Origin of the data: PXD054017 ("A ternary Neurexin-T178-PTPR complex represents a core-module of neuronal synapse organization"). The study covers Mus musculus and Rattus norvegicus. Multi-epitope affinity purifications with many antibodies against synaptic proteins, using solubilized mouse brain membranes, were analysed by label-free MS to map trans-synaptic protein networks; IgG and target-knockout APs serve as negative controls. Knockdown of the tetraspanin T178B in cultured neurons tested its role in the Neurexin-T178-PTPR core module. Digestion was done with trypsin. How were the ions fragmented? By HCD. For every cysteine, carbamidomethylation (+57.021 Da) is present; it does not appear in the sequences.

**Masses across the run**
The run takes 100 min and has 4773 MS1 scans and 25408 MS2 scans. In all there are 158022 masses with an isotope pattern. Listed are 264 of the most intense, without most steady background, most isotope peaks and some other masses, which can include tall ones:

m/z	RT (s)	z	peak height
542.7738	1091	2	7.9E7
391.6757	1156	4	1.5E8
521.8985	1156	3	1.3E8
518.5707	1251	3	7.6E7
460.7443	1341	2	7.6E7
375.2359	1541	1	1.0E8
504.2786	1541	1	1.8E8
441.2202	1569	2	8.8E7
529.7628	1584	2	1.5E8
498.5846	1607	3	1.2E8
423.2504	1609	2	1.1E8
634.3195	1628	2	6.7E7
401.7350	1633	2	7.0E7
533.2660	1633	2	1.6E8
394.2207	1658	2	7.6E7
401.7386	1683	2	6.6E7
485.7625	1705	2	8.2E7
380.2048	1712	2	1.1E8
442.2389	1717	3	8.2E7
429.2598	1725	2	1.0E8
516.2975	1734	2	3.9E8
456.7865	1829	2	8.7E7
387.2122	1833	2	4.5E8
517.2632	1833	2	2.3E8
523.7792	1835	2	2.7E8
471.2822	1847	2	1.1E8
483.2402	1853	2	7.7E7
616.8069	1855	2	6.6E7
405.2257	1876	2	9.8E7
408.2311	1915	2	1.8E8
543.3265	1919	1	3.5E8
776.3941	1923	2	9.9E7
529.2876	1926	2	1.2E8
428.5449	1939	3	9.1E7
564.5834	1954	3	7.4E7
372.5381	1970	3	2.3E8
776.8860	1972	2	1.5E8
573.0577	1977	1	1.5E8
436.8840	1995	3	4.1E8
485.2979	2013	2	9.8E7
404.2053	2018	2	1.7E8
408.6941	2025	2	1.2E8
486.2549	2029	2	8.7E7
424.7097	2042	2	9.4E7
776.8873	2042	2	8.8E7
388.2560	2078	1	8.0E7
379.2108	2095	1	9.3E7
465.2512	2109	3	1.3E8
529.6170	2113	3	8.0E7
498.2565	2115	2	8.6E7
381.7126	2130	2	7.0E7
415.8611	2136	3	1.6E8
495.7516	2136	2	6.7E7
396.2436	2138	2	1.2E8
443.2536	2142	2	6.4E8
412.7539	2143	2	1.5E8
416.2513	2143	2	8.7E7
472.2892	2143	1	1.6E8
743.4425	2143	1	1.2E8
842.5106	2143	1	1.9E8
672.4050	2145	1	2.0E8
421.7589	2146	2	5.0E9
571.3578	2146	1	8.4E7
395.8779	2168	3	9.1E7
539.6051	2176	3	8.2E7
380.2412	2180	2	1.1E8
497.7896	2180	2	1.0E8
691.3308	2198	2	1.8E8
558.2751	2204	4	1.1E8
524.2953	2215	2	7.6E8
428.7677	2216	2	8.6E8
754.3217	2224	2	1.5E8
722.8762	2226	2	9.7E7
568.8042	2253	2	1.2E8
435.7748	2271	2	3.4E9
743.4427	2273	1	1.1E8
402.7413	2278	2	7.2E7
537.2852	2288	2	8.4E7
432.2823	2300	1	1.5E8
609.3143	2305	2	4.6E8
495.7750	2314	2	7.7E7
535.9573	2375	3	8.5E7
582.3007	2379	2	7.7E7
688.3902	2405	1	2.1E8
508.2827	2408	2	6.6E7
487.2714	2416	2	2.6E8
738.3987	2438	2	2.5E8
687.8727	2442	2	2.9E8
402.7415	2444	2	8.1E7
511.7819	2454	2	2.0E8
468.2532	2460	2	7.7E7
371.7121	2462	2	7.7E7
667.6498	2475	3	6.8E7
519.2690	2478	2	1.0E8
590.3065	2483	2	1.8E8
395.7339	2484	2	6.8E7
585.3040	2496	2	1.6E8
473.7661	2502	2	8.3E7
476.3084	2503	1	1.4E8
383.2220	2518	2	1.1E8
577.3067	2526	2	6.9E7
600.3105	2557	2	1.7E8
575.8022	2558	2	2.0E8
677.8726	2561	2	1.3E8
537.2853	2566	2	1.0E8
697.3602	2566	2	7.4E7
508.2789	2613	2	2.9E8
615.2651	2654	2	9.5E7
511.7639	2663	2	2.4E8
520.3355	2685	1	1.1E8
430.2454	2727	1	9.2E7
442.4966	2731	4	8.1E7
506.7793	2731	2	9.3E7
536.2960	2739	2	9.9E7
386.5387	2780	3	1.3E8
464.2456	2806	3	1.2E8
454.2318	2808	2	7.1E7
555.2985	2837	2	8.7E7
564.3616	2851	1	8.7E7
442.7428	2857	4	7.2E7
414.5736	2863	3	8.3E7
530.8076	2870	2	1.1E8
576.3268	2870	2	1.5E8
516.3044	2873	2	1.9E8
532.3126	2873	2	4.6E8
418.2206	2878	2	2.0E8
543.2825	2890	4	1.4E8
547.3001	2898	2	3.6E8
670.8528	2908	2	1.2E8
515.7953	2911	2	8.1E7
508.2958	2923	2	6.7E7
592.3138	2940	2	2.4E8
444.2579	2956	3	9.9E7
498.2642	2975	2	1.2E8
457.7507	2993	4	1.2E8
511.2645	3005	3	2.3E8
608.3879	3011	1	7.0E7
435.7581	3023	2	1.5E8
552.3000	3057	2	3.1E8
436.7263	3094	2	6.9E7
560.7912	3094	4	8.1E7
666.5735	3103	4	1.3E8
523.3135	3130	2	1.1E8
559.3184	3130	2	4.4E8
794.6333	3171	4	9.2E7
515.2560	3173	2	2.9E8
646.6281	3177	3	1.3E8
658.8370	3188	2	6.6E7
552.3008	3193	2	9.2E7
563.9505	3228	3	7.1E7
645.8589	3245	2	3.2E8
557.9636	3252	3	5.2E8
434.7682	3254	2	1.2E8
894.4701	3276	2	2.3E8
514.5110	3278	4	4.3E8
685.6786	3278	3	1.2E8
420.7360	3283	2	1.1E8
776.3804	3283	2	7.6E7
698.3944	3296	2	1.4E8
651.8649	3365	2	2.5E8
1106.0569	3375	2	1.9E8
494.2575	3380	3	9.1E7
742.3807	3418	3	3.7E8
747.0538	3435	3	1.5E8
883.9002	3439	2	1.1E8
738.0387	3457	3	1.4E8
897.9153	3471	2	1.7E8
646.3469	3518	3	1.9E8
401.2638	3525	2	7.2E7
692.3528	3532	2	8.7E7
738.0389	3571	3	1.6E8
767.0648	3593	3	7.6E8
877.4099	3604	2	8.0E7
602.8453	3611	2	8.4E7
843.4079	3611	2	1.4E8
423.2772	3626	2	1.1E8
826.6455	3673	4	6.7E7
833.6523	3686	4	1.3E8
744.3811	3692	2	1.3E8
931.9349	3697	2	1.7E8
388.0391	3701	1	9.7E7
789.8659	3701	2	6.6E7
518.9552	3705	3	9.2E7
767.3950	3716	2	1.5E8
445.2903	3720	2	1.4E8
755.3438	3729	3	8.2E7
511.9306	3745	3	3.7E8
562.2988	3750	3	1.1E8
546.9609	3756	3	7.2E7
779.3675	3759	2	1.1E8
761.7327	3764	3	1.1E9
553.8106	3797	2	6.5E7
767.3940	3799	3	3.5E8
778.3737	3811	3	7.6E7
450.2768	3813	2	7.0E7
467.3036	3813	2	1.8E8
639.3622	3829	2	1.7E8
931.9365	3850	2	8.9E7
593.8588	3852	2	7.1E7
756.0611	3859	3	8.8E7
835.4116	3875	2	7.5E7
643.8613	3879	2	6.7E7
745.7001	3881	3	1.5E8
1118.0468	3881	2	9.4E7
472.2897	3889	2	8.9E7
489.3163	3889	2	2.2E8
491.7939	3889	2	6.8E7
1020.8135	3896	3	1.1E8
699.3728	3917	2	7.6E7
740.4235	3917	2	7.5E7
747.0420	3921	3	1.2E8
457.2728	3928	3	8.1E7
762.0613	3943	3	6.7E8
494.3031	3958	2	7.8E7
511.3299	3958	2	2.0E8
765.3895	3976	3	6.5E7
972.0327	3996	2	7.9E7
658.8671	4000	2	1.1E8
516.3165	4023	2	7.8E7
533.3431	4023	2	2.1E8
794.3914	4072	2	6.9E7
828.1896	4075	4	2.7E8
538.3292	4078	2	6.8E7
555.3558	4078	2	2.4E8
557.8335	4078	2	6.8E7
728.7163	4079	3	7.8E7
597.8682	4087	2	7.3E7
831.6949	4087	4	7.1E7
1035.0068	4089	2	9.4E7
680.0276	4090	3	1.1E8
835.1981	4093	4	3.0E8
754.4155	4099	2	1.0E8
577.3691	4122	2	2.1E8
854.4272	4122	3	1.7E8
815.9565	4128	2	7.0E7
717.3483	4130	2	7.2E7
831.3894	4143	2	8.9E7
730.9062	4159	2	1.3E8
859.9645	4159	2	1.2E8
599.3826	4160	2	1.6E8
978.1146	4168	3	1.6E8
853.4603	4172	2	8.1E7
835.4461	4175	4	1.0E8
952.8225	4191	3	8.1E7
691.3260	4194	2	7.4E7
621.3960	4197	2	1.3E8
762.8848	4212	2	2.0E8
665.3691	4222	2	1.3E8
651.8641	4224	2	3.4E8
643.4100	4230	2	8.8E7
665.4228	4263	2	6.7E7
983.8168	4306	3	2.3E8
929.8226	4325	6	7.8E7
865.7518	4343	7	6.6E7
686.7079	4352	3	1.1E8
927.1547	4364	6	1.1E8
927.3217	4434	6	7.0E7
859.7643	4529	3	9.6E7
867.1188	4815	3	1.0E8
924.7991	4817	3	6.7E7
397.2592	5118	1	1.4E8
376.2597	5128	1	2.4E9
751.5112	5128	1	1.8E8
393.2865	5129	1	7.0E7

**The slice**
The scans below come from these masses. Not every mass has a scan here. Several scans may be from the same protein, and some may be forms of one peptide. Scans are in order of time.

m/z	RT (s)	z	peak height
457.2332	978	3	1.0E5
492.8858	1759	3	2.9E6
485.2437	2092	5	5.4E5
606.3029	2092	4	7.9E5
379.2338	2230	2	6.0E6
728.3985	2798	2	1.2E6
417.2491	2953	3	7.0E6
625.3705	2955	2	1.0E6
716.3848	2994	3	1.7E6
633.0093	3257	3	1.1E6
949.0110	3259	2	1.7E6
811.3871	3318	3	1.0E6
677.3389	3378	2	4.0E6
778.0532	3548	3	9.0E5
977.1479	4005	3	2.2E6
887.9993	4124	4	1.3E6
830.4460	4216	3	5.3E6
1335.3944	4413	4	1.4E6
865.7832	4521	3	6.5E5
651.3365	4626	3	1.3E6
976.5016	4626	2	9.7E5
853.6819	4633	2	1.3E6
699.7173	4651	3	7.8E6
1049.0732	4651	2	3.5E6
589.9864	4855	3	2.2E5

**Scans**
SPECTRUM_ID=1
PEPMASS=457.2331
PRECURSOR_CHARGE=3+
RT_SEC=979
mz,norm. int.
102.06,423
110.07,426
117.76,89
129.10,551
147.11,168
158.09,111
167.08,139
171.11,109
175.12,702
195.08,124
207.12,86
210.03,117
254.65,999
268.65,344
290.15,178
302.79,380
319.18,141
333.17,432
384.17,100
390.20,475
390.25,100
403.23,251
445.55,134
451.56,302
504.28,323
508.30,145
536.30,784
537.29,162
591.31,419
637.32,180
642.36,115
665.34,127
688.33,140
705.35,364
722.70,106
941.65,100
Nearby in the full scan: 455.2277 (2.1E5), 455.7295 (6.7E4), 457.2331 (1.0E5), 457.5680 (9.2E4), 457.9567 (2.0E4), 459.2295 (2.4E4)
Peak assignments:
| m/z | ion |
|---|---|
| 102.06 | immonium E |
| 110.07 | immonium H |
| 158.09 | y1-NH3 |
| 175.12 | y1 |
| 268.65 | b4++ |
| 290.15 | y2 |
| 333.17 | b5++ |
| 390.20 | b6++ |
| 403.23 | y3 |
| 451.56 | p-NH3+++ |
| 504.28 | y4 |
| 508.30 | a4 |
| 536.30 | b4 |
| 591.31 | y5 |
| 665.34 | b5 |
| 688.33 | y6-NH3 |
| 705.35 | y6 |
Proposed peptides:
1. LREHENSTLDR (99%)

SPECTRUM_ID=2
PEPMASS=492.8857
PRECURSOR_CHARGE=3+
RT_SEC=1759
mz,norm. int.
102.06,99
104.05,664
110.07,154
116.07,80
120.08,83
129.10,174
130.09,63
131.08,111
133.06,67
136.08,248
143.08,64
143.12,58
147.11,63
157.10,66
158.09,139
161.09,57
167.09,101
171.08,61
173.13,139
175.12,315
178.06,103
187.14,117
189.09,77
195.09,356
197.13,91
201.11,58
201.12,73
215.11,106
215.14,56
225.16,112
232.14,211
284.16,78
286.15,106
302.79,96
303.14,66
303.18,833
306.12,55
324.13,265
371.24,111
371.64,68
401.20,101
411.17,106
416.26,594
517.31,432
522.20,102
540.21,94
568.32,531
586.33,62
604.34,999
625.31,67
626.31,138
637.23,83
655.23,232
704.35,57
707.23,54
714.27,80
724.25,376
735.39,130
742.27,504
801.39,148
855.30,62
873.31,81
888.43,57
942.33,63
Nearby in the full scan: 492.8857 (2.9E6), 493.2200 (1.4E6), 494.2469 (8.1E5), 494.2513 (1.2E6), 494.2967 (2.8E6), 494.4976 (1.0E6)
Peak assignments:
| m/z | ion |
|---|---|
| 102.06 | immonium E |
| 104.05 | immonium M |
| 110.07 | immonium H |
| 158.09 | y1-NH3 |
| 161.09 | int. ST-CO |
| 167.09 | a2 |
| 171.08 | int. ST-H2O |
| 175.12 | y1 |
| 187.14 | int. TL-CO |
| 189.09 | int. ST |
| 195.09 | b2 |
| 197.13 | int. TL-H2O |
| 215.11 | y2-NH3 |
| 215.14 | int. TL |
| 232.14 | y2 |
| 286.15 | y3-NH3 |
| 303.18 | y3 |
| 306.12 | b3-H2O |
| 324.13 | b3 |
| 371.64 | b7++ |
| 411.17 | b4 |
| 416.26 | y4 |
| 517.31 | y5 |
| 522.20 | b5-H2O |
| 540.21 | b5 |
| 586.33 | y6-H2O |
| 604.34 | y6 |
| 637.23 | b6-H2O |
| 655.23 | b6 |
| 714.27 | a7 |
| 724.25 | b7-H2O |
| 735.39 | y7 |
| 742.27 | b7 |
| 855.30 | b8-H2O |
| 873.31 | b8 |
| 942.33 | b9-H2O |
Proposed peptides:
1. GHESEDSMSTLAGR (99%)

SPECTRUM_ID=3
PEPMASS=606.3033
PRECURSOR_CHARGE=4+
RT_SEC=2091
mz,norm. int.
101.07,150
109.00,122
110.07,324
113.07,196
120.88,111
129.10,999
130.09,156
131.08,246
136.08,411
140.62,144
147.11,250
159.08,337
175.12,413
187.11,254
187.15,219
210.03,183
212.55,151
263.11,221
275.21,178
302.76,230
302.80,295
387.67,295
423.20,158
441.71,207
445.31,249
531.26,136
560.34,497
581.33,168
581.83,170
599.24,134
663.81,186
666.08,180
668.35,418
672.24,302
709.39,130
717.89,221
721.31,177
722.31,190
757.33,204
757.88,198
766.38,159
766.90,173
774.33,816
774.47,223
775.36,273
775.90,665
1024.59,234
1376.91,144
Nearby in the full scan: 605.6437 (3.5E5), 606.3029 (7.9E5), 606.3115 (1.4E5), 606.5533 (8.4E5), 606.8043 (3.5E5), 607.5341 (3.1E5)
Peak assignments:
| m/z | ion |
|---|---|
| 101.07 | immonium Q |
| 110.07 | immonium H |
| 129.10 | y1-H2O |
| 130.09 | y1-NH3 |
| 131.08 | a2 |
| 136.08 | immonium Y |
| 147.11 | y1 |
| 159.08 | b2 |
| 187.11 | int. VS |
| 275.21 | y2 |
| 387.67 | b7++ |
| 445.31 | y4 |
| 560.34 | y5 |
| 581.33 | y10++ |
| 581.83 | y10++ isotope |
| 668.35 | y12++ |
| 717.89 | y13++ |
| 766.38 | y14-H2O++ |
| 774.33 | b7 |
| 774.47 | y7 |
| 1024.59 | y9 |
Proposed peptides:
1. GTDKEQDVDVSSHSYTIN[Deamidated]GLKK (98%)

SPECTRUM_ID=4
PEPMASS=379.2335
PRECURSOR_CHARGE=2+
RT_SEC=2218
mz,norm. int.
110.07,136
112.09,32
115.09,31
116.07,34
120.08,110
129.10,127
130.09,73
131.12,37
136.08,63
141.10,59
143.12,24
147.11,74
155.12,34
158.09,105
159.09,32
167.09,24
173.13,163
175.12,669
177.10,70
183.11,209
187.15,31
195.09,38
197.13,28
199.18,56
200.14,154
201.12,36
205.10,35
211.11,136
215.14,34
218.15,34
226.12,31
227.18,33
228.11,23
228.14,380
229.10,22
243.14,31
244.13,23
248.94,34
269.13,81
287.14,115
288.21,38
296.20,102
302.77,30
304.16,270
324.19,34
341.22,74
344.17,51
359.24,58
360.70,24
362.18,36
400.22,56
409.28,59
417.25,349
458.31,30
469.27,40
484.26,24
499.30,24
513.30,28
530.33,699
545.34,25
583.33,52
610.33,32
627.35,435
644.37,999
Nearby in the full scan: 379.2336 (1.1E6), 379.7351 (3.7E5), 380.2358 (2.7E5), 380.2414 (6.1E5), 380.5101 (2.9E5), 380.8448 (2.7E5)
Peak assignments:
| m/z | ion |
|---|---|
| 129.10 | y1-H2O |
| 130.09 | y1-NH3 |
| 147.11 | y1 |
| 200.14 | a2 |
| 201.12 | y2-NH3 |
| 211.11 | b2-NH3 |
| 218.15 | y2 |
| 228.14 | b2 |
| 324.19 | b3-NH3 |
| 341.22 | b3 |
| 400.22 | y4-NH3 |
| 417.25 | y4 |
| 513.30 | y5-NH3 |
| 530.33 | y5 |
Proposed peptides:
1. AK[Formyl]LAQAK (75%)
2. [Formyl]-AKLAQAK (10%)
Positional isomers that this scan does not fully resolve.

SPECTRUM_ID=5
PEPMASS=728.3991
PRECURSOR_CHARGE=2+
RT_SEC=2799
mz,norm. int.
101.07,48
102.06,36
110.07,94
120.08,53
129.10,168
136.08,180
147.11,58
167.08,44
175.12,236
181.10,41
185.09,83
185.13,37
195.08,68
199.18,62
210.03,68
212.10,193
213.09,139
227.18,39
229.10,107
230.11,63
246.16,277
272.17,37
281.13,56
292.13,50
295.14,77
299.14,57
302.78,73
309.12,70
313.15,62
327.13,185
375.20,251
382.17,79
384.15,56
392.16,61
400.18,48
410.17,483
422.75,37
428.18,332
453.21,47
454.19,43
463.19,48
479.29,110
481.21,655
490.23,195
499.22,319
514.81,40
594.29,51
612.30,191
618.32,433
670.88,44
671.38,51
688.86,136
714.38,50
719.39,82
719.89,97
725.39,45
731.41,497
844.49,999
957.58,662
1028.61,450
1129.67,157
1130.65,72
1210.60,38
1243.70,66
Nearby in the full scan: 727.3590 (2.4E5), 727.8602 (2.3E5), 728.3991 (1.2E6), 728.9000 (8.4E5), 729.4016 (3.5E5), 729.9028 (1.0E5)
Peak assignments: -
Proposed peptides: none found

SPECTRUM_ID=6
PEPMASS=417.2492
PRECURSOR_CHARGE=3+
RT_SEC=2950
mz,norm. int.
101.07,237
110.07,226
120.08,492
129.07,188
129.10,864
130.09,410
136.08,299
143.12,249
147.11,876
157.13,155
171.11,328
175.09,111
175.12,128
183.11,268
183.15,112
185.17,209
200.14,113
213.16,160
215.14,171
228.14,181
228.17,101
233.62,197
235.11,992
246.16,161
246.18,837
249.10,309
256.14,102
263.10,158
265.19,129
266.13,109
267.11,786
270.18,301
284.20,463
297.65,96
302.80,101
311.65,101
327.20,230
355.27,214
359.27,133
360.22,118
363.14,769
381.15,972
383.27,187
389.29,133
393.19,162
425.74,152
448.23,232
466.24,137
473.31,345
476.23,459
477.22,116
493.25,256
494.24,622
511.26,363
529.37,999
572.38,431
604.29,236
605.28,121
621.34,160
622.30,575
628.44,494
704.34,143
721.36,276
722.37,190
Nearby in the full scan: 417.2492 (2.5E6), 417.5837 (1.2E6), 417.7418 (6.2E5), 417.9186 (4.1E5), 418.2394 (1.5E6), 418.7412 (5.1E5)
Peak assignments:
| m/z | ion |
|---|---|
| 101.07 | immonium Q |
| 110.07 | immonium H |
| 129.10 | y1-H2O |
| 130.09 | y1-NH3 |
| 143.12 | int. LG-CO |
| 147.11 | y1 |
| 171.11 | int. LG |
| 185.17 | int. VL-CO |
| 200.14 | int. NL-CO |
| 213.16 | int. VL |
| 228.14 | int. NL |
| 228.17 | y2-H2O |
| 246.18 | y2 |
| 249.10 | b2-H2O |
| 265.19 | y5++ |
| 267.11 | b2 |
| 270.18 | int. VLG |
| 284.20 | int. LGL |
| 311.65 | b5++ |
| 359.27 | y3 |
| 363.14 | b3-H2O |
| 381.15 | b3 |
| 383.27 | int. VLGL |
| 466.24 | a4 |
| 476.23 | b4-H2O |
| 493.25 | int. HNLQ |
| 494.24 | b4 |
| 529.37 | y5 |
| 604.29 | b5-H2O |
| 622.30 | b5 |
| 628.44 | y6 |
| 704.34 | b6-NH3 |
| 721.36 | b6 |
Proposed peptides:
1. EHNLQVLGLVK (99%)

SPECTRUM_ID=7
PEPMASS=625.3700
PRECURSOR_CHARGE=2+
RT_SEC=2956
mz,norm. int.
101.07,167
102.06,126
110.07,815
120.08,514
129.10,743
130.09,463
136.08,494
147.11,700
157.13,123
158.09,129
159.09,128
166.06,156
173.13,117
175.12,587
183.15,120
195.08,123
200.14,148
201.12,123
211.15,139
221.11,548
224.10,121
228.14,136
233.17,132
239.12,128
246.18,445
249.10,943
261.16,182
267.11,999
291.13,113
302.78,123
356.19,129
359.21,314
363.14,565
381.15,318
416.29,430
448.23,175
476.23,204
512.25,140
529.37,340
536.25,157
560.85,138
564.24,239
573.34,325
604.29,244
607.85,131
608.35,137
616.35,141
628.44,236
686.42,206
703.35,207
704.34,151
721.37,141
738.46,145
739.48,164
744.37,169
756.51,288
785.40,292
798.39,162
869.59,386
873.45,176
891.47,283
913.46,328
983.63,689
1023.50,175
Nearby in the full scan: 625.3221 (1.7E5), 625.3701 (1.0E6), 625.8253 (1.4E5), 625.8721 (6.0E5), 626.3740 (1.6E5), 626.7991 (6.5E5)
Same neutral mass as scan 6, at another charge and at about the same time. Shared peaks include that scan's b2, b3, b6, y1, y2, y5 and y6.
Peak assignments:
| m/z | ion |
|---|---|
| 101.07 | immonium Q |
| 102.06 | a1 |
| 110.07 | immonium H |
| 129.10 | y1-H2O |
| 130.09 | y1-NH3 |
| 147.11 | y1 |
| 200.14 | int. NL-CO |
| 228.14 | int. NL |
| 239.12 | a2 |
| 246.18 | y2 |
| 249.10 | b2-H2O |
| 267.11 | b2 |
| 356.19 | int. NLQ |
| 363.14 | b3-H2O |
| 381.15 | b3 |
| 416.29 | y4 |
| 476.23 | b4-H2O |
| 529.37 | y5 |
| 560.85 | y10++ |
| 604.29 | b5-H2O |
| 616.35 | p-H2O++ |
| 628.44 | y6 |
| 703.35 | b6-H2O |
| 704.34 | b6-NH3 |
| 721.37 | b6 |
| 739.48 | y7-NH3 |
| 756.51 | y7 |
| 869.59 | y8 |
| 873.45 | b8-H2O |
| 891.47 | b8 |
| 983.63 | y9 |
Proposed peptides:
1. EHNLQVLGLVK (99%)

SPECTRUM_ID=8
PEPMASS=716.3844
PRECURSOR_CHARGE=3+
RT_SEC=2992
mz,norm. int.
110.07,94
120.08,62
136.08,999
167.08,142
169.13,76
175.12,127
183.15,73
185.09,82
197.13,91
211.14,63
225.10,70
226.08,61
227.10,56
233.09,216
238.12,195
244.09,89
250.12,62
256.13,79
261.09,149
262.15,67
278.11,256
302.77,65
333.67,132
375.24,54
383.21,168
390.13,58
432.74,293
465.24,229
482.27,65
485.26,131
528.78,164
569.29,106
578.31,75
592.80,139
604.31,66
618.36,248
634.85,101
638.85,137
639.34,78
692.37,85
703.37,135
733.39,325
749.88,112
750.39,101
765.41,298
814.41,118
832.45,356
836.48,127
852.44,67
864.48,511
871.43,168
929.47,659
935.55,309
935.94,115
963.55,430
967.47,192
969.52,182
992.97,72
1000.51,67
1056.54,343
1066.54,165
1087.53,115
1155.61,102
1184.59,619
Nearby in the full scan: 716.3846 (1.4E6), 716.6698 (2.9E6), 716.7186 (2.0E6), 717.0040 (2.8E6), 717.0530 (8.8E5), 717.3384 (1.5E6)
Peak assignments:
| m/z | ion |
|---|---|
| 175.12 | y1 |
| 238.12 | int. PSA-H2O |
| 256.13 | int. PSA |
| 333.67 | b6++ |
| 383.21 | b7++ |
| 432.74 | b8++ |
| 465.24 | y8++ |
| 482.27 | b9++ |
| 569.29 | b5 |
| 592.80 | y11++ |
| 604.31 | y5 |
| 703.37 | y6 |
| 765.41 | b7 |
| 814.41 | y7-H2O |
| 836.48 | a8 |
| 864.48 | b8 |
| 929.47 | y8 |
| 935.55 | a9 |
| 963.55 | b9 |
| 1000.51 | y9 |
| 1087.53 | y10 |
| 1184.59 | y11 |
Proposed peptides:
1. SRPPMPVVVPSAPEVQEATR (99%)
Likely also present: YNENEDDLVSHVDGSVISR/3 at m/z 716.67, with y2 262.15, b2 278.11, y3 375.24, y6 618.36, y7 733.39, y8 832.45, y9 969.52, y10 1056.54, y11 1155.61

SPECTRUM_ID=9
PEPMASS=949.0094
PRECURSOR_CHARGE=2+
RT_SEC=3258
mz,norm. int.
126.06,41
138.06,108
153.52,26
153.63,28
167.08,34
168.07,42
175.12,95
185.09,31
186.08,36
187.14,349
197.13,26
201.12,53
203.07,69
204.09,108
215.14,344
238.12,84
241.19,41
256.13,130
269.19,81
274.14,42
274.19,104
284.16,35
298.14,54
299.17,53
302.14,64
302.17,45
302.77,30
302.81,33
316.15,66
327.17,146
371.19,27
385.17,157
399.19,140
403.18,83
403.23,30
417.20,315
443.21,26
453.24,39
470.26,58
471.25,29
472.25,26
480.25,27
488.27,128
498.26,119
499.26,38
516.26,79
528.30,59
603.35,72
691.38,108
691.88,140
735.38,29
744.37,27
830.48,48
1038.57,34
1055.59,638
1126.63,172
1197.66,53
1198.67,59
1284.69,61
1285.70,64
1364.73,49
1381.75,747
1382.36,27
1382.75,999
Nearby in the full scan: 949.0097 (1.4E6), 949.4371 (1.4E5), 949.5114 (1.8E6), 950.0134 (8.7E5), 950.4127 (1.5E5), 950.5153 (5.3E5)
Peak assignments:
| m/z | ion |
|---|---|
| 167.08 | int. PS-H2O |
| 175.12 | y1 |
| 185.09 | int. PS |
| 187.14 | a2 |
| 197.13 | b2-H2O |
| 201.12 | int. LS |
| 203.07 | int. SD |
| 215.14 | b2 |
| 238.12 | int. PSA-H2O |
| 256.13 | int. PSA |
| 274.19 | y2 |
| 284.16 | b3-H2O |
| 298.14 | int. LSD-H2O |
| 302.14 | int. SDV |
| 302.17 | b3 |
| 316.15 | int. LSD |
| 327.17 | int. PSAA |
| 399.19 | b4-H2O |
| 403.23 | y3 |
| 417.20 | b4 |
| 488.27 | a5 |
| 498.26 | b5-H2O |
| 516.26 | b5 |
| 528.30 | y9++ |
| 603.35 | y5 |
| 691.38 | y13++ |
| 691.88 | y13++ isotope |
| 830.48 | y7 |
| 1038.57 | y9-NH3 |
| 1055.59 | y9 |
| 1126.63 | y10 |
| 1197.66 | y11 |
| 1198.67 | y11 isotope |
| 1284.69 | y12 |
| 1285.70 | y12 isotope |
| 1364.73 | y13-NH3 |
| 1381.75 | y13 |
| 1382.75 | y13 isotope |
Proposed peptides:
1. TLSDVPSAAPQNLSLEVR (99%)

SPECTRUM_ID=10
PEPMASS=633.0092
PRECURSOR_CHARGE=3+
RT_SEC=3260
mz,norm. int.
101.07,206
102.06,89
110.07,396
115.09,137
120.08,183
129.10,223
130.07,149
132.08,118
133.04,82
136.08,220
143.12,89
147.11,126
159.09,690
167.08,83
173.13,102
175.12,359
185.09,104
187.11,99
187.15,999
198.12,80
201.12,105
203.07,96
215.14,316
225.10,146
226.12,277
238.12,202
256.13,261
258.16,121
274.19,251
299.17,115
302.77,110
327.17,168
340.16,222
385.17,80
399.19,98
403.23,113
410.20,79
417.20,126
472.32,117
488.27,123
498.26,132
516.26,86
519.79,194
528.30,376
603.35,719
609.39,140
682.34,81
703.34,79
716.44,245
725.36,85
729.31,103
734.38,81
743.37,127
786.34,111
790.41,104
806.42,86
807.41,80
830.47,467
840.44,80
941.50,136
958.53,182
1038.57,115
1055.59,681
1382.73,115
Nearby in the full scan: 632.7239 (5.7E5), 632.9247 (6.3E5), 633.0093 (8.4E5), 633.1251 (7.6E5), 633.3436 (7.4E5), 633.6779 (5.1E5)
Same neutral mass as scan 9, in a different charge state and at about the same time. Shared peaks include that scan's b4, y1, y2, y3, y5, y7, y9 and y9++.
Peak assignments:
| m/z | ion |
|---|---|
| 101.07 | immonium Q |
| 102.06 | immonium E |
| 167.08 | int. PS-H2O |
| 173.13 | int. LS-CO |
| 175.12 | y1 |
| 185.09 | int. PS |
| 187.15 | a2 |
| 198.12 | int. PQ-CO |
| 201.12 | int. LS |
| 203.07 | int. SD |
| 215.14 | b2 |
| 226.12 | int. PQ |
| 238.12 | int. PSA-H2O |
| 256.13 | int. PSA |
| 274.19 | y2 |
| 327.17 | int. PSAA |
| 340.16 | int. PQN |
| 399.19 | b4-H2O |
| 403.23 | y3 |
| 417.20 | b4 |
| 498.26 | b5-H2O |
| 519.79 | y9-NH3++ |
| 528.30 | y9++ |
| 603.35 | y5 |
| 682.34 | b7-H2O |
| 716.44 | y6 |
| 830.47 | y7 |
| 941.50 | y8-NH3 |
| 958.53 | y8 |
| 1055.59 | y9 |
Proposed peptides:
1. TLSDVPSAAPQNLSLEVR (99%)

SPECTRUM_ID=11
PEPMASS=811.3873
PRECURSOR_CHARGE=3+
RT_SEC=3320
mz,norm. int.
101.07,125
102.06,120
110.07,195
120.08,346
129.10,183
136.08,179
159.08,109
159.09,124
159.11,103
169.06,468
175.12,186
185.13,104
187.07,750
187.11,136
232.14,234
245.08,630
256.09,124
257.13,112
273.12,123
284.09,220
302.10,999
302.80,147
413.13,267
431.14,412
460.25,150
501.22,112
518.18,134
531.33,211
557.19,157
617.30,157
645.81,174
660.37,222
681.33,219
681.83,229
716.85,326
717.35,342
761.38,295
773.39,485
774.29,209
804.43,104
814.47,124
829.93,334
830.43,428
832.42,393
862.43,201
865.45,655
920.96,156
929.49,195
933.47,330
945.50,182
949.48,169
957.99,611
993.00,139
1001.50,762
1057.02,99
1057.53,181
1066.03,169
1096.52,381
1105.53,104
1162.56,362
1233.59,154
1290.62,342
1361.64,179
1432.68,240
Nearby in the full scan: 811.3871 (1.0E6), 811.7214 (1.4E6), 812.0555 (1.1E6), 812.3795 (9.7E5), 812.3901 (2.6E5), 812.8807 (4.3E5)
Peak assignments: -
Proposed peptides: unknown

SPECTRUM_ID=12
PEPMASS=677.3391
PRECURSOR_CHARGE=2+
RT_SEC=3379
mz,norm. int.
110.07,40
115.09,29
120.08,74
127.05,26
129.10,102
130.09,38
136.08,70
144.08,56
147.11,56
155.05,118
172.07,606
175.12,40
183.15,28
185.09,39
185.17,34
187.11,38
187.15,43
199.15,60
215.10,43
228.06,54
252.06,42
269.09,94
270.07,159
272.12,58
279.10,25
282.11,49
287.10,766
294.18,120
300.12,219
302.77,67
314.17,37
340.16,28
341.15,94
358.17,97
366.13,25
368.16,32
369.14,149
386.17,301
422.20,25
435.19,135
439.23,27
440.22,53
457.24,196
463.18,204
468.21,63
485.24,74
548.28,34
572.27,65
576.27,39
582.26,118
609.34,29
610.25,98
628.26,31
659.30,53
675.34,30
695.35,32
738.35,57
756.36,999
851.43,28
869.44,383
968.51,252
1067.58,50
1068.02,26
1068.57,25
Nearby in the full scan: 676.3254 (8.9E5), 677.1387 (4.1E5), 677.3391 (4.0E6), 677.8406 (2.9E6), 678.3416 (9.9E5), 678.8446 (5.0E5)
Peak assignments:
| m/z | ion |
|---|---|
| 120.08 | immonium F |
| 129.10 | y1-H2O |
| 130.09 | y1-NH3 |
| 136.08 | immonium Y |
| 144.08 | a2 |
| 147.11 | y1 |
| 155.05 | b2-NH3 |
| 172.07 | b2 |
| 185.09 | int. PS |
| 187.11 | int. DV-CO |
| 199.15 | int. VV |
| 215.10 | int. DV |
| 269.09 | b3-H2O |
| 270.07 | b3-NH3 |
| 272.12 | int. GDV |
| 279.10 | int. DY |
| 282.11 | int. PSD-H2O |
| 287.10 | b3 |
| 294.18 | y2 |
| 300.12 | int. PSD |
| 314.17 | int. DVV |
| 358.17 | a4 |
| 366.13 | int. SDY |
| 368.16 | b4-H2O |
| 369.14 | b4-NH3 |
| 386.17 | b4 |
| 440.22 | y3-NH3 |
| 457.24 | y3 |
| 463.18 | int. PSDY |
| 468.21 | b5-NH3 |
| 485.24 | b5 |
| 572.27 | y4 |
| 610.25 | int. PSDYF |
| 659.30 | y5 |
| 738.35 | y6-H2O |
| 756.36 | y6 |
| 851.43 | y7-H2O |
| 869.44 | y7 |
| 968.51 | y8 |
| 1067.58 | y9 |
Proposed peptides:
1. NGDVVIPSDYFK (99%)

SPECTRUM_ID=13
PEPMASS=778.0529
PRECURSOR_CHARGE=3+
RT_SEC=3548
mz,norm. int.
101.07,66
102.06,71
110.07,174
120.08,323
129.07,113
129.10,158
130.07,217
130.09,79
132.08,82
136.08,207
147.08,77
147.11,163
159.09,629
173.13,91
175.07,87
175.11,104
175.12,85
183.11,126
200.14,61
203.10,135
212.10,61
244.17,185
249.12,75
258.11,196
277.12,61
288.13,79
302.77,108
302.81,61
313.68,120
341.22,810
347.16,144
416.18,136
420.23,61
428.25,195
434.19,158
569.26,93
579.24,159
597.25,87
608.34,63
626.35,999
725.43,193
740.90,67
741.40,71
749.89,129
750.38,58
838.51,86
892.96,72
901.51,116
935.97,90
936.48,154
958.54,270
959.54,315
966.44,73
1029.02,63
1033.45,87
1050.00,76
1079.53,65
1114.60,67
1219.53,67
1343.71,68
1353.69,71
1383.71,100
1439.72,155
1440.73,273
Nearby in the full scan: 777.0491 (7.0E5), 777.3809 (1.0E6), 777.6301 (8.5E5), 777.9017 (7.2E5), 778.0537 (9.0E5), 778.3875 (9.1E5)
Peak assignments:
| m/z | ion |
|---|---|
| 101.07 | int. GA-CO |
| 102.06 | immonium E |
| 110.07 | immonium H |
| 120.08 | immonium F |
| 129.07 | int. GA |
| 129.10 | y1-H2O |
| 130.09 | y1-NH3 |
| 147.08 | a2 |
| 147.11 | y1 |
| 159.09 | immonium W |
| 175.07 | b2 |
| 244.17 | y2 |
| 249.12 | int. TF |
| 258.11 | b3-H2O |
| 277.12 | int. FE |
| 288.13 | int. TW |
| 313.68 | y6++ |
| 341.22 | y3 |
| 428.25 | y4 |
| 608.34 | y11++ |
| 626.35 | y6 |
| 725.43 | y7 |
| 740.90 | y14++ |
| 741.40 | y14++ isotope |
| 838.51 | y8 |
| 935.97 | y18++ |
| 936.48 | y18++ isotope |
| 1029.02 | y19++ |
Proposed peptides:
1. SSTWSMTAHGATFELVPTSPPK (99%)

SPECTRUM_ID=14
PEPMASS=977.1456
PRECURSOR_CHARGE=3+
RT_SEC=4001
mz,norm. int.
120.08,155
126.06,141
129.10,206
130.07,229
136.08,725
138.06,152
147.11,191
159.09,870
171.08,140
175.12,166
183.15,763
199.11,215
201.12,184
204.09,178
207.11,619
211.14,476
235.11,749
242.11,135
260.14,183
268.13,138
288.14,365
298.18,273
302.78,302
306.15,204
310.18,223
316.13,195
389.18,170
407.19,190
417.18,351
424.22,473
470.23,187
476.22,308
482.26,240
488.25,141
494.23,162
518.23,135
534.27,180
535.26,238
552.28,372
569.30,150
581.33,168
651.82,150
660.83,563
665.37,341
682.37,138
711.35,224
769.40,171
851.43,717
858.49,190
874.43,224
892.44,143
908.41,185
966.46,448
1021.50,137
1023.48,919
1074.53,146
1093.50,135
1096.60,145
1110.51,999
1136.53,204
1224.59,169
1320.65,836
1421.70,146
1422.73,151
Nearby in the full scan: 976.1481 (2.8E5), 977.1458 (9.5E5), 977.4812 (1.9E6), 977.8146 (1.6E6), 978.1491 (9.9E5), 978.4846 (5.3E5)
Peak assignments:
| m/z | ion |
|---|---|
| 129.10 | y1-H2O |
| 136.08 | immonium Y |
| 147.11 | y1 |
| 159.09 | immonium W |
| 183.15 | int. PL-CO |
| 199.11 | int. PT |
| 201.12 | int. SI |
| 207.11 | a2 |
| 211.14 | int. PL |
| 235.11 | b2 |
| 268.13 | y4-NH3++ |
| 288.14 | b3-H2O |
| 298.18 | int. PLS |
| 306.15 | b3 |
| 310.18 | y2 |
| 316.13 | int. WE |
| 389.18 | b4-H2O |
| 407.19 | b4 |
| 417.18 | int. TWE |
| 424.22 | y3 |
| 476.22 | b5-H2O |
| 488.25 | int. TVTW |
| 494.23 | b5 |
| 534.27 | y4-H2O |
| 535.26 | y4-NH3 |
| 552.28 | y4 |
| 651.82 | y12-H2O++ |
| 660.83 | y12++ |
| 665.37 | y5 |
| 711.35 | y13++ |
| 851.43 | y7 |
| 874.43 | b9-H2O |
| 892.44 | b9 |
| 966.46 | y8 |
| 1023.48 | y9 |
| 1110.51 | y10 |
| 1320.65 | y12 |
| 1421.70 | y13 |
Proposed peptides:
1. AYATSPTSITVTWETPLSGN[Deamidated]GEIQNYK (99%)

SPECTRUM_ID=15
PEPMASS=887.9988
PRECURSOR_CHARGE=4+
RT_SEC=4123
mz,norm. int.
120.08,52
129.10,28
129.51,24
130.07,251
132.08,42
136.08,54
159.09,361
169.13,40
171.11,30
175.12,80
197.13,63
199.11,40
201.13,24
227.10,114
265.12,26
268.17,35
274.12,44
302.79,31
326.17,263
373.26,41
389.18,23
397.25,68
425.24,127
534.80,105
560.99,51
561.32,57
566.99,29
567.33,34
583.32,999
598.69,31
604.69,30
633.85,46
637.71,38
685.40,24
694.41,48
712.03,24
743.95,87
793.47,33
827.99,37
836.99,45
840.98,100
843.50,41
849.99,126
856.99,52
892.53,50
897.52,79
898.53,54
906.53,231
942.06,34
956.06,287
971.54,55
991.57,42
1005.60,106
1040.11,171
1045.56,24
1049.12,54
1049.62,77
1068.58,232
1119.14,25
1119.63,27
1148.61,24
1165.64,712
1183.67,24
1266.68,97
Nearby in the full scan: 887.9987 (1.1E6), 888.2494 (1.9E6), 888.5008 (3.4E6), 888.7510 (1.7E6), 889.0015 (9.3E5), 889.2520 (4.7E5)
Peak assignments:
| m/z | ion |
|---|---|
| 159.09 | immonium W |
| 169.13 | a2 |
| 171.11 | int. TP-CO |
| 175.12 | y1 |
| 197.13 | b2 |
| 199.11 | int. TP |
| 201.13 | int. SL |
| 227.10 | int. PE |
| 274.12 | int. SW |
| 326.17 | b3 |
| 373.26 | y3 |
| 397.25 | a4 |
| 425.24 | b4 |
| 534.80 | y9++ |
| 566.99 | b16+++ |
| 567.33 | b16+++ isotope |
| 583.32 | y10++ |
| 604.69 | b17+++ |
| 633.85 | y11++ |
| 637.71 | b18+++ |
| 840.98 | b16-H2O++ |
| 849.99 | b16++ |
| 897.52 | b17-H2O++ |
| 906.53 | b17++ |
| 956.06 | b18++ |
| 971.54 | y8 |
| 1005.60 | b19++ |
| 1040.11 | b20-H2O++ |
| 1045.56 | b10 |
| 1049.12 | b20++ |
| 1049.62 | b20++ isotope |
| 1068.58 | y9 |
| 1148.61 | y10-NH3 |
| 1165.64 | y10 |
| 1183.67 | b11-H2O |
| 1266.68 | y11 |
Proposed peptides:
1. VPEVPSSLHVRPLVTSIVVSWTPPENQNIVVR (90%)

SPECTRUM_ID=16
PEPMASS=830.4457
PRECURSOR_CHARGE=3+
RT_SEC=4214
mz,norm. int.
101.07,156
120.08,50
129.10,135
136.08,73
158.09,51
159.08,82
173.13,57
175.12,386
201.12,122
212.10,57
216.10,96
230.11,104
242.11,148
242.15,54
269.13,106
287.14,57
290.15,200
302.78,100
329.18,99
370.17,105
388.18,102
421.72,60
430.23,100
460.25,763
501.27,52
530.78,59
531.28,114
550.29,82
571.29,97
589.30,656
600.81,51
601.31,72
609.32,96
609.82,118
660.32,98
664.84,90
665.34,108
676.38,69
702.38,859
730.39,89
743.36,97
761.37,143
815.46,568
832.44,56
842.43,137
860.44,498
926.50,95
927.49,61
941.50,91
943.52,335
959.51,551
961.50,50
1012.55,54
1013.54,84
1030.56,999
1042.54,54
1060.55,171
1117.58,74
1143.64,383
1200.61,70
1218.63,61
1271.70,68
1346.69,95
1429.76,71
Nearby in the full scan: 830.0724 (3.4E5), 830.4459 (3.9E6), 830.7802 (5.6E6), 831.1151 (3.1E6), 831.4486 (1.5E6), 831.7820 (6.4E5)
Peak assignments:
| m/z | ion |
|---|---|
| 101.07 | immonium Q |
| 158.09 | y1-NH3 |
| 159.08 | int. TG |
| 173.13 | int. VT-CO |
| 175.12 | y1 |
| 201.12 | int. VT |
| 212.10 | int. TQ-H2O |
| 216.10 | int. SQ |
| 230.11 | int. TQ |
| 242.15 | int. QL |
| 269.13 | int. GTQ-H2O |
| 287.14 | int. GTQ |
| 290.15 | y2 |
| 329.18 | int. QLS |
| 388.18 | int. TGTQ |
| 421.72 | b8-H2O++ |
| 430.23 | b4 |
| 460.25 | y4 |
| 530.78 | b10++ |
| 531.28 | b5 |
| 550.29 | b11-H2O++ |
| 571.29 | y5-H2O |
| 589.30 | y5 |
| 600.81 | b12-H2O++ |
| 601.31 | b12-H2O++ isotope |
| 660.32 | b6 |
| 664.84 | b13-H2O++ |
| 665.34 | b13-H2O++ isotope |
| 702.38 | y6 |
| 730.39 | b14++ |
| 743.36 | b7-H2O |
| 761.37 | b7 |
| 815.46 | y7 |
| 832.44 | a8 |
| 842.43 | b8-H2O |
| 860.44 | b8 |
| 926.50 | y8-NH3 |
| 941.50 | b9-H2O |
| 943.52 | y8 |
| 959.51 | b9 |
| 1012.55 | y9-H2O |
| 1030.56 | y9 |
| 1042.54 | b10-H2O |
| 1060.55 | b10 |
| 1117.58 | b11 |
| 1143.64 | y10 |
| 1200.61 | b12-H2O |
| 1218.63 | b12 |
| 1271.70 | y11 |
| 1346.69 | b13 |
| 1429.76 | y13 |
Proposed peptides:
1. KSDVTETVVTGTQLSQLIEGLDR (99%)

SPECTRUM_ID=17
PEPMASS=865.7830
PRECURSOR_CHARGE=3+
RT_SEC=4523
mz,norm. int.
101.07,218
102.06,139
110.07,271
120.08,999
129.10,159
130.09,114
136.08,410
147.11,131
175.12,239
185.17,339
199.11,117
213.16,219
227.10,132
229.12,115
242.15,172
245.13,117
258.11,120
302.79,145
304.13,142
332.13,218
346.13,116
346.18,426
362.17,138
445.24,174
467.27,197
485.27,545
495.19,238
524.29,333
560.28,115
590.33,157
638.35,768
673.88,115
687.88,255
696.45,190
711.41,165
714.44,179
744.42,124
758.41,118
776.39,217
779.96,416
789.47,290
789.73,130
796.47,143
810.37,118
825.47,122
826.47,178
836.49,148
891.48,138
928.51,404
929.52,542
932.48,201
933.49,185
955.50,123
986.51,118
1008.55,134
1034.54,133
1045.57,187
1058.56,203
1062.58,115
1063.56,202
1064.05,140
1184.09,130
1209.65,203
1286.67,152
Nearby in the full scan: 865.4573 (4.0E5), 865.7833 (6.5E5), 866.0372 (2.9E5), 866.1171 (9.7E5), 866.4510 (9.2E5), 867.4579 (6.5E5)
Peak assignments:
| m/z | ion |
|---|---|
| 101.07 | immonium Q |
| 102.06 | immonium E |
| 120.08 | immonium F |
| 129.10 | y1-H2O |
| 130.09 | y1-NH3 |
| 147.11 | y1 |
| 185.17 | a2 |
| 213.16 | b2 |
| 346.13 | int. ESE |
| 711.41 | y12++ |
| 825.47 | y14++ |
| 932.48 | y8-NH3 |
| 955.50 | y16++ |
| 1045.57 | y9-NH3 |
| 1062.58 | y9 |
| 1209.65 | y10 |
Proposed peptides:
1. VLQESEEMLDLVFLMRPSSMIK (90%)

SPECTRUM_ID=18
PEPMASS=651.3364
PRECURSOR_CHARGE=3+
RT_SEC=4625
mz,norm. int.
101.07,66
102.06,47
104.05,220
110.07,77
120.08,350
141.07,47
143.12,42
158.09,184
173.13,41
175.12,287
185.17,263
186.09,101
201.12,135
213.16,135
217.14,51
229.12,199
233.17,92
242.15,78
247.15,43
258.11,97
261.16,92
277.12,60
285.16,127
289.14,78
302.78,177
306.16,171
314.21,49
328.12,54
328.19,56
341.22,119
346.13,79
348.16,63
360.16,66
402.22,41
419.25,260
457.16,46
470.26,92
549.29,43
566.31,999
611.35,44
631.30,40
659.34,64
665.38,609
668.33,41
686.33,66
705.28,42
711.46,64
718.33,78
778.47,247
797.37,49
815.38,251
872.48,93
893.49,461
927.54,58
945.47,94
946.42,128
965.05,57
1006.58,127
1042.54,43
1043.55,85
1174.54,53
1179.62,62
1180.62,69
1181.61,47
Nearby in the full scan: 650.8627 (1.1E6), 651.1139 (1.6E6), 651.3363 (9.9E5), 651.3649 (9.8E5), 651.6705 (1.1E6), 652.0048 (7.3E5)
Compared with scan 17, the neutral mass is about 643.34 Da lighter. Recurring here: scan 17's b2. Shifted by that mass: that scan's y9 to 419.25 (y3 here), y10 to 566.31 (y4 here).
Peak assignments:
| m/z | ion |
|---|---|
| 101.07 | immonium Q |
| 102.06 | immonium E |
| 104.05 | immonium M |
| 120.08 | immonium F |
| 158.09 | y1-NH3 |
| 175.12 | y1 |
| 185.17 | a2 |
| 201.12 | int. LD-CO |
| 213.16 | b2 |
| 229.12 | int. LD |
| 233.17 | int. FL-CO |
| 242.15 | int. LQ |
| 247.15 | int. VF |
| 258.11 | int. QE |
| 261.16 | int. FL |
| 289.14 | y2-NH3 |
| 306.16 | y2 |
| 328.12 | int. ESE-H2O |
| 328.19 | int. DLV |
| 341.22 | b3 |
| 346.13 | int. ESE |
| 360.16 | int. MLD |
| 402.22 | y3-NH3 |
| 419.25 | y3 |
| 470.26 | b4 |
| 549.29 | y4-NH3 |
| 566.31 | y4 |
| 665.38 | y5 |
| 668.33 | b6-H2O |
| 686.33 | b6 |
| 778.47 | y6 |
| 797.37 | b7-H2O |
| 815.38 | b7 |
| 893.49 | y7 |
| 946.42 | b8 |
| 1006.58 | y8 |
| 1174.54 | b10 |
Proposed peptides:
1. VLQESEEMLDLVFLMR (99%)

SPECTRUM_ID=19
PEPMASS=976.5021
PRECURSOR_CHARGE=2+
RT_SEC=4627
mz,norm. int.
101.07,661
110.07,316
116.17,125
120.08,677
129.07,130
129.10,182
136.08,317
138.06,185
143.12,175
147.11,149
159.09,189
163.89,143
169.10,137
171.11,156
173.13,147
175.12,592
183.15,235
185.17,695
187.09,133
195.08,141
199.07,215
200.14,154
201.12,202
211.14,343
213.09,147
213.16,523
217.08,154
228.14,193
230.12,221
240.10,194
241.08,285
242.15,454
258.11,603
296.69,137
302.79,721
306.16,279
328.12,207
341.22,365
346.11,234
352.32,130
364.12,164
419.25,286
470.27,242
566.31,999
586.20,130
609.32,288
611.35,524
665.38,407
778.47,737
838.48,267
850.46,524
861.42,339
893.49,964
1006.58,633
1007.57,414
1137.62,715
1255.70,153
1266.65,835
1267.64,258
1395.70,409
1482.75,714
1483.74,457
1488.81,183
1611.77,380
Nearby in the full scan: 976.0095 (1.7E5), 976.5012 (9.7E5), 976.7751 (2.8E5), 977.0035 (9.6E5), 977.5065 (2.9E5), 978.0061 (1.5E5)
Same neutral mass as scan 18, in a different charge state and at about the same time. Shared peaks include that scan's y1, y2, y3, y4, y5, y6, y7 and y8.
Peak assignments:
| m/z | ion |
|---|---|
| 101.07 | immonium Q |
| 120.08 | immonium F |
| 175.12 | y1 |
| 185.17 | a2 |
| 213.16 | b2 |
| 230.12 | int. QE-CO |
| 240.10 | int. QE-H2O |
| 242.15 | int. LQ |
| 258.11 | int. QE |
| 306.16 | y2 |
| 341.22 | b3 |
| 419.25 | y3 |
| 470.27 | b4 |
| 566.31 | y4 |
| 665.38 | y5 |
| 778.47 | y6 |
| 861.42 | y14-H2O++ |
| 893.49 | y7 |
| 1006.58 | y8 |
| 1137.62 | y9 |
| 1266.65 | y10 |
| 1395.70 | y11 |
| 1482.75 | y12 |
| 1611.77 | y13 |
Proposed peptides:
1. VLQESEEMLDLVFLMR (99%)

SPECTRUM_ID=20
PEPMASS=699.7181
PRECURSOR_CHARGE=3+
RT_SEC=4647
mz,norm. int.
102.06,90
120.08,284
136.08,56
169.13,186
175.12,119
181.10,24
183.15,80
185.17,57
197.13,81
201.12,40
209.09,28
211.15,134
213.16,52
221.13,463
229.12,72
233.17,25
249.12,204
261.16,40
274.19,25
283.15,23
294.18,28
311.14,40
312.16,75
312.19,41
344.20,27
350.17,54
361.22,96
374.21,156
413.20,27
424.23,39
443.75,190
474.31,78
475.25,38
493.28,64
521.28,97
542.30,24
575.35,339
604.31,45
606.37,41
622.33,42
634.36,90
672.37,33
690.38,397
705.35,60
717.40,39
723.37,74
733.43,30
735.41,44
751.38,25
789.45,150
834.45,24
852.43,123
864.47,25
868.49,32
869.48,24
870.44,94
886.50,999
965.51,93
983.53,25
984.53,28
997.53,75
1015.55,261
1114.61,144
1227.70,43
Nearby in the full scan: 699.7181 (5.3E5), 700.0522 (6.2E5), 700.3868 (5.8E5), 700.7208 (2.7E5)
Peak assignments:
| m/z | ion |
|---|---|
| 102.06 | immonium E |
| 120.08 | immonium F |
| 136.08 | immonium Y |
| 169.13 | int. PV-CO |
| 175.12 | y1 |
| 183.15 | int. PL-CO |
| 185.17 | int. LV-CO |
| 197.13 | int. PV |
| 201.12 | int. LS |
| 211.15 | int. PL |
| 213.16 | int. LV |
| 221.13 | a2 |
| 229.12 | int. VE |
| 233.17 | int. FL-CO |
| 249.12 | b2 |
| 261.16 | int. FL |
| 274.19 | y2 |
| 283.15 | int. YF-CO |
| 294.18 | int. TPL-H2O |
| 311.14 | int. YF |
| 312.16 | int. PVD |
| 312.19 | int. TPL |
| 344.20 | y3-NH3 |
| 350.17 | b3 |
| 361.22 | y3 |
| 374.21 | int. PLY |
| 413.20 | int. PVDT |
| 424.23 | int. LYF |
| 443.75 | y8++ |
| 474.31 | y4 |
| 521.28 | int. PLYF |
| 542.30 | b5-H2O |
| 575.35 | y5 |
| 634.36 | int. PLYFL |
| 672.37 | y6-H2O |
| 690.38 | y6 |
| 723.37 | b6 |
| 733.43 | int. PLYFLV |
| 789.45 | y7 |
| 852.43 | b7-H2O |
| 868.49 | y8-H2O |
| 869.48 | y8-NH3 |
| 870.44 | b7 |
| 886.50 | y8 |
| 965.51 | b8-H2O |
| 983.53 | b8 |
| 984.53 | b8 isotope |
| 997.53 | y9-H2O |
| 1015.55 | y9 |
| 1114.61 | y10 |
| 1227.70 | y11 |
Proposed peptides:
1. TFTPLYFLVEPVDTLSVR (99%)

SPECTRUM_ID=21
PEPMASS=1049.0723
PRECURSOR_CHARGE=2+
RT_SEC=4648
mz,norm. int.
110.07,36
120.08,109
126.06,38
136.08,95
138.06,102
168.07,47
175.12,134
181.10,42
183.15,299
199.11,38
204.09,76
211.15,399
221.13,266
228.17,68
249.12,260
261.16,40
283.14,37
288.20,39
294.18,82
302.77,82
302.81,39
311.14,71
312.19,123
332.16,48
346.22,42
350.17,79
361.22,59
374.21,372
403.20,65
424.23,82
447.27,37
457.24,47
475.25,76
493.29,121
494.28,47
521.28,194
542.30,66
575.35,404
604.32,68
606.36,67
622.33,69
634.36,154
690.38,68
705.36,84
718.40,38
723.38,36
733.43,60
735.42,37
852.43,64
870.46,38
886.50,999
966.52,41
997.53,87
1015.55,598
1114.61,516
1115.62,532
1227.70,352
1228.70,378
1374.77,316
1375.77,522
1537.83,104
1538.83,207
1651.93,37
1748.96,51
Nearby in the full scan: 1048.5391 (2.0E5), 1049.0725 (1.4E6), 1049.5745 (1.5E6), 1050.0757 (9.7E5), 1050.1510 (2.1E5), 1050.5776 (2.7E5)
The same neutral mass as scan 20, in a different charge state and at about the same time. Shared peaks include scan 20's y1, y3, y5, y6, y8, y9, y10 and y11.
Peak assignments:
| m/z | ion |
|---|---|
| 120.08 | immonium F |
| 136.08 | immonium Y |
| 175.12 | y1 |
| 181.10 | int. TP-H2O |
| 183.15 | int. PL-CO |
| 199.11 | int. TP |
| 211.15 | int. PL |
| 221.13 | a2 |
| 249.12 | b2 |
| 261.16 | int. FL |
| 283.14 | int. YF-CO |
| 294.18 | int. TPL-H2O |
| 311.14 | int. YF |
| 312.19 | int. TPL |
| 332.16 | b3-H2O |
| 350.17 | b3 |
| 361.22 | y3 |
| 374.21 | int. PLY |
| 424.23 | int. LYF |
| 475.25 | int. TPLY |
| 521.28 | int. PLYF |
| 542.30 | b5-H2O |
| 575.35 | y5 |
| 634.36 | int. PLYFL |
| 690.38 | y6 |
| 705.36 | b6-H2O |
| 723.38 | b6 |
| 733.43 | int. PLYFLV |
| 852.43 | b7-H2O |
| 886.50 | y8 |
| 997.53 | y9-H2O |
| 1015.55 | y9 |
| 1114.61 | y10 |
| 1115.62 | y10 isotope |
| 1227.70 | y11 |
| 1228.70 | y11 isotope |
| 1374.77 | y12 |
| 1375.77 | y12 isotope |
| 1537.83 | y13 |
Proposed peptides:
1. TFTPLYFLVEPVDTLSVR (99%)

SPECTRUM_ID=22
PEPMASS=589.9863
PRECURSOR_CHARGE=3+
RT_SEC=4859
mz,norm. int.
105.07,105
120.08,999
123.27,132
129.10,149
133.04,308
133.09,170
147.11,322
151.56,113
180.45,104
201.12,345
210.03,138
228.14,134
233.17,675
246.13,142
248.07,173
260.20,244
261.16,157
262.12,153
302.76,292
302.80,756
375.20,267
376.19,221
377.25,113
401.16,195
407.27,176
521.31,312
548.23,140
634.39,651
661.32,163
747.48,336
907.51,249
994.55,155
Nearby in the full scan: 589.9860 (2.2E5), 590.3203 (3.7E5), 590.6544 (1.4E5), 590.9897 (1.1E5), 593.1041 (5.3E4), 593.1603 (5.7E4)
Peak assignments:
| m/z | ion |
|---|---|
| 120.08 | immonium F |
| 129.10 | y1-H2O |
| 133.04 | immonium C(cam) |
| 147.11 | y1 |
| 201.12 | int. LS |
| 228.14 | int. LN |
| 233.17 | a2 |
| 248.07 | int. SC |
| 260.20 | y2 |
| 261.16 | b2 |
| 262.12 | int. NF |
| 375.20 | int. LNF |
| 376.19 | b3 |
| 407.27 | y3 |
| 521.31 | y4 |
| 634.39 | y5 |
| 661.32 | b6 |
| 747.48 | y6 |
| 907.51 | y7 |
| 994.55 | y8 |
Proposed peptides:
1. FIDLDGLSCILNFLK (99%)

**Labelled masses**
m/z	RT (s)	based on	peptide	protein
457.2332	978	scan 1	LREHENSTLDR	Daam1
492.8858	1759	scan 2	GHESEDSMSTLAGR	Neo1
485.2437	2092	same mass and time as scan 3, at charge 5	GTDKEQDVDVSSHSYTIN[Deamidated]GLKK	Neo1
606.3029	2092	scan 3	GTDKEQDVDVSSHSYTIN[Deamidated]GLKK	Neo1
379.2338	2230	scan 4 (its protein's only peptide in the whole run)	AK[Formyl]LAQAK (site uncertain)	Idh1 (rests on one peptide)
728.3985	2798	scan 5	unlabelled	-
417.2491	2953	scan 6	EHNLQVLGLVK	Neo1
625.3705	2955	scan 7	EHNLQVLGLVK	Neo1
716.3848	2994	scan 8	SRPPMPVVVPSAPEVQEATR	Neo1
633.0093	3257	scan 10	TLSDVPSAAPQNLSLEVR	Neo1
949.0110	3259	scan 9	TLSDVPSAAPQNLSLEVR	Neo1
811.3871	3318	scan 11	unlabelled	-
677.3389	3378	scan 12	NGDVVIPSDYFK	Neo1
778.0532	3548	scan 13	SSTWSMTAHGATFELVPTSPPK	Neo1
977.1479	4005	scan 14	AYATSPTSITVTWETPLSGN[Deamidated]GEIQNYK	Neo1
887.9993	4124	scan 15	VPEVPSSLHVRPLVTSIVVSWTPPENQNIVVR	Neo1
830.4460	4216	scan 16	KSDVTETVVTGTQLSQLIEGLDR	Neo1
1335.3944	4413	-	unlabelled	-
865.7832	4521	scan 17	VLQESEEMLDLVFLMRPSSMIK	Neo1
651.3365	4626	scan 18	VLQESEEMLDLVFLMR	Neo1
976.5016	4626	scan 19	VLQESEEMLDLVFLMR	Neo1
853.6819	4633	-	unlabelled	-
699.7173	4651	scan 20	TFTPLYFLVEPVDTLSVR	Neo1
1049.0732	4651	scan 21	TFTPLYFLVEPVDTLSVR	Neo1
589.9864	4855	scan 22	FIDLDGLSCILNFLK	Daam1

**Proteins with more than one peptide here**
- Scans 1 and 22: 2 peptides of Disheveled-associated activator of morphogenesis 1 (Daam1, Q8BPM0, Mus musculus). These scans cover residues 152-166 and 320-330 of its 1077 residues.
- Scans 2, 3, 6, 7, 8, 9, 10, 12, 13, 14, 15, 16, 17, 18, 19, 20 and 21: 13 peptides of Neogenin (Neo1, P97603, Rattus norvegicus). These scans cover residues 18-35, 208-229, 346-357, 361-371, 516-542, 549-570, 597-614, 648-670, 707-738, 907-928, 1186-1199 and 1324-1343 of its 1377 residues.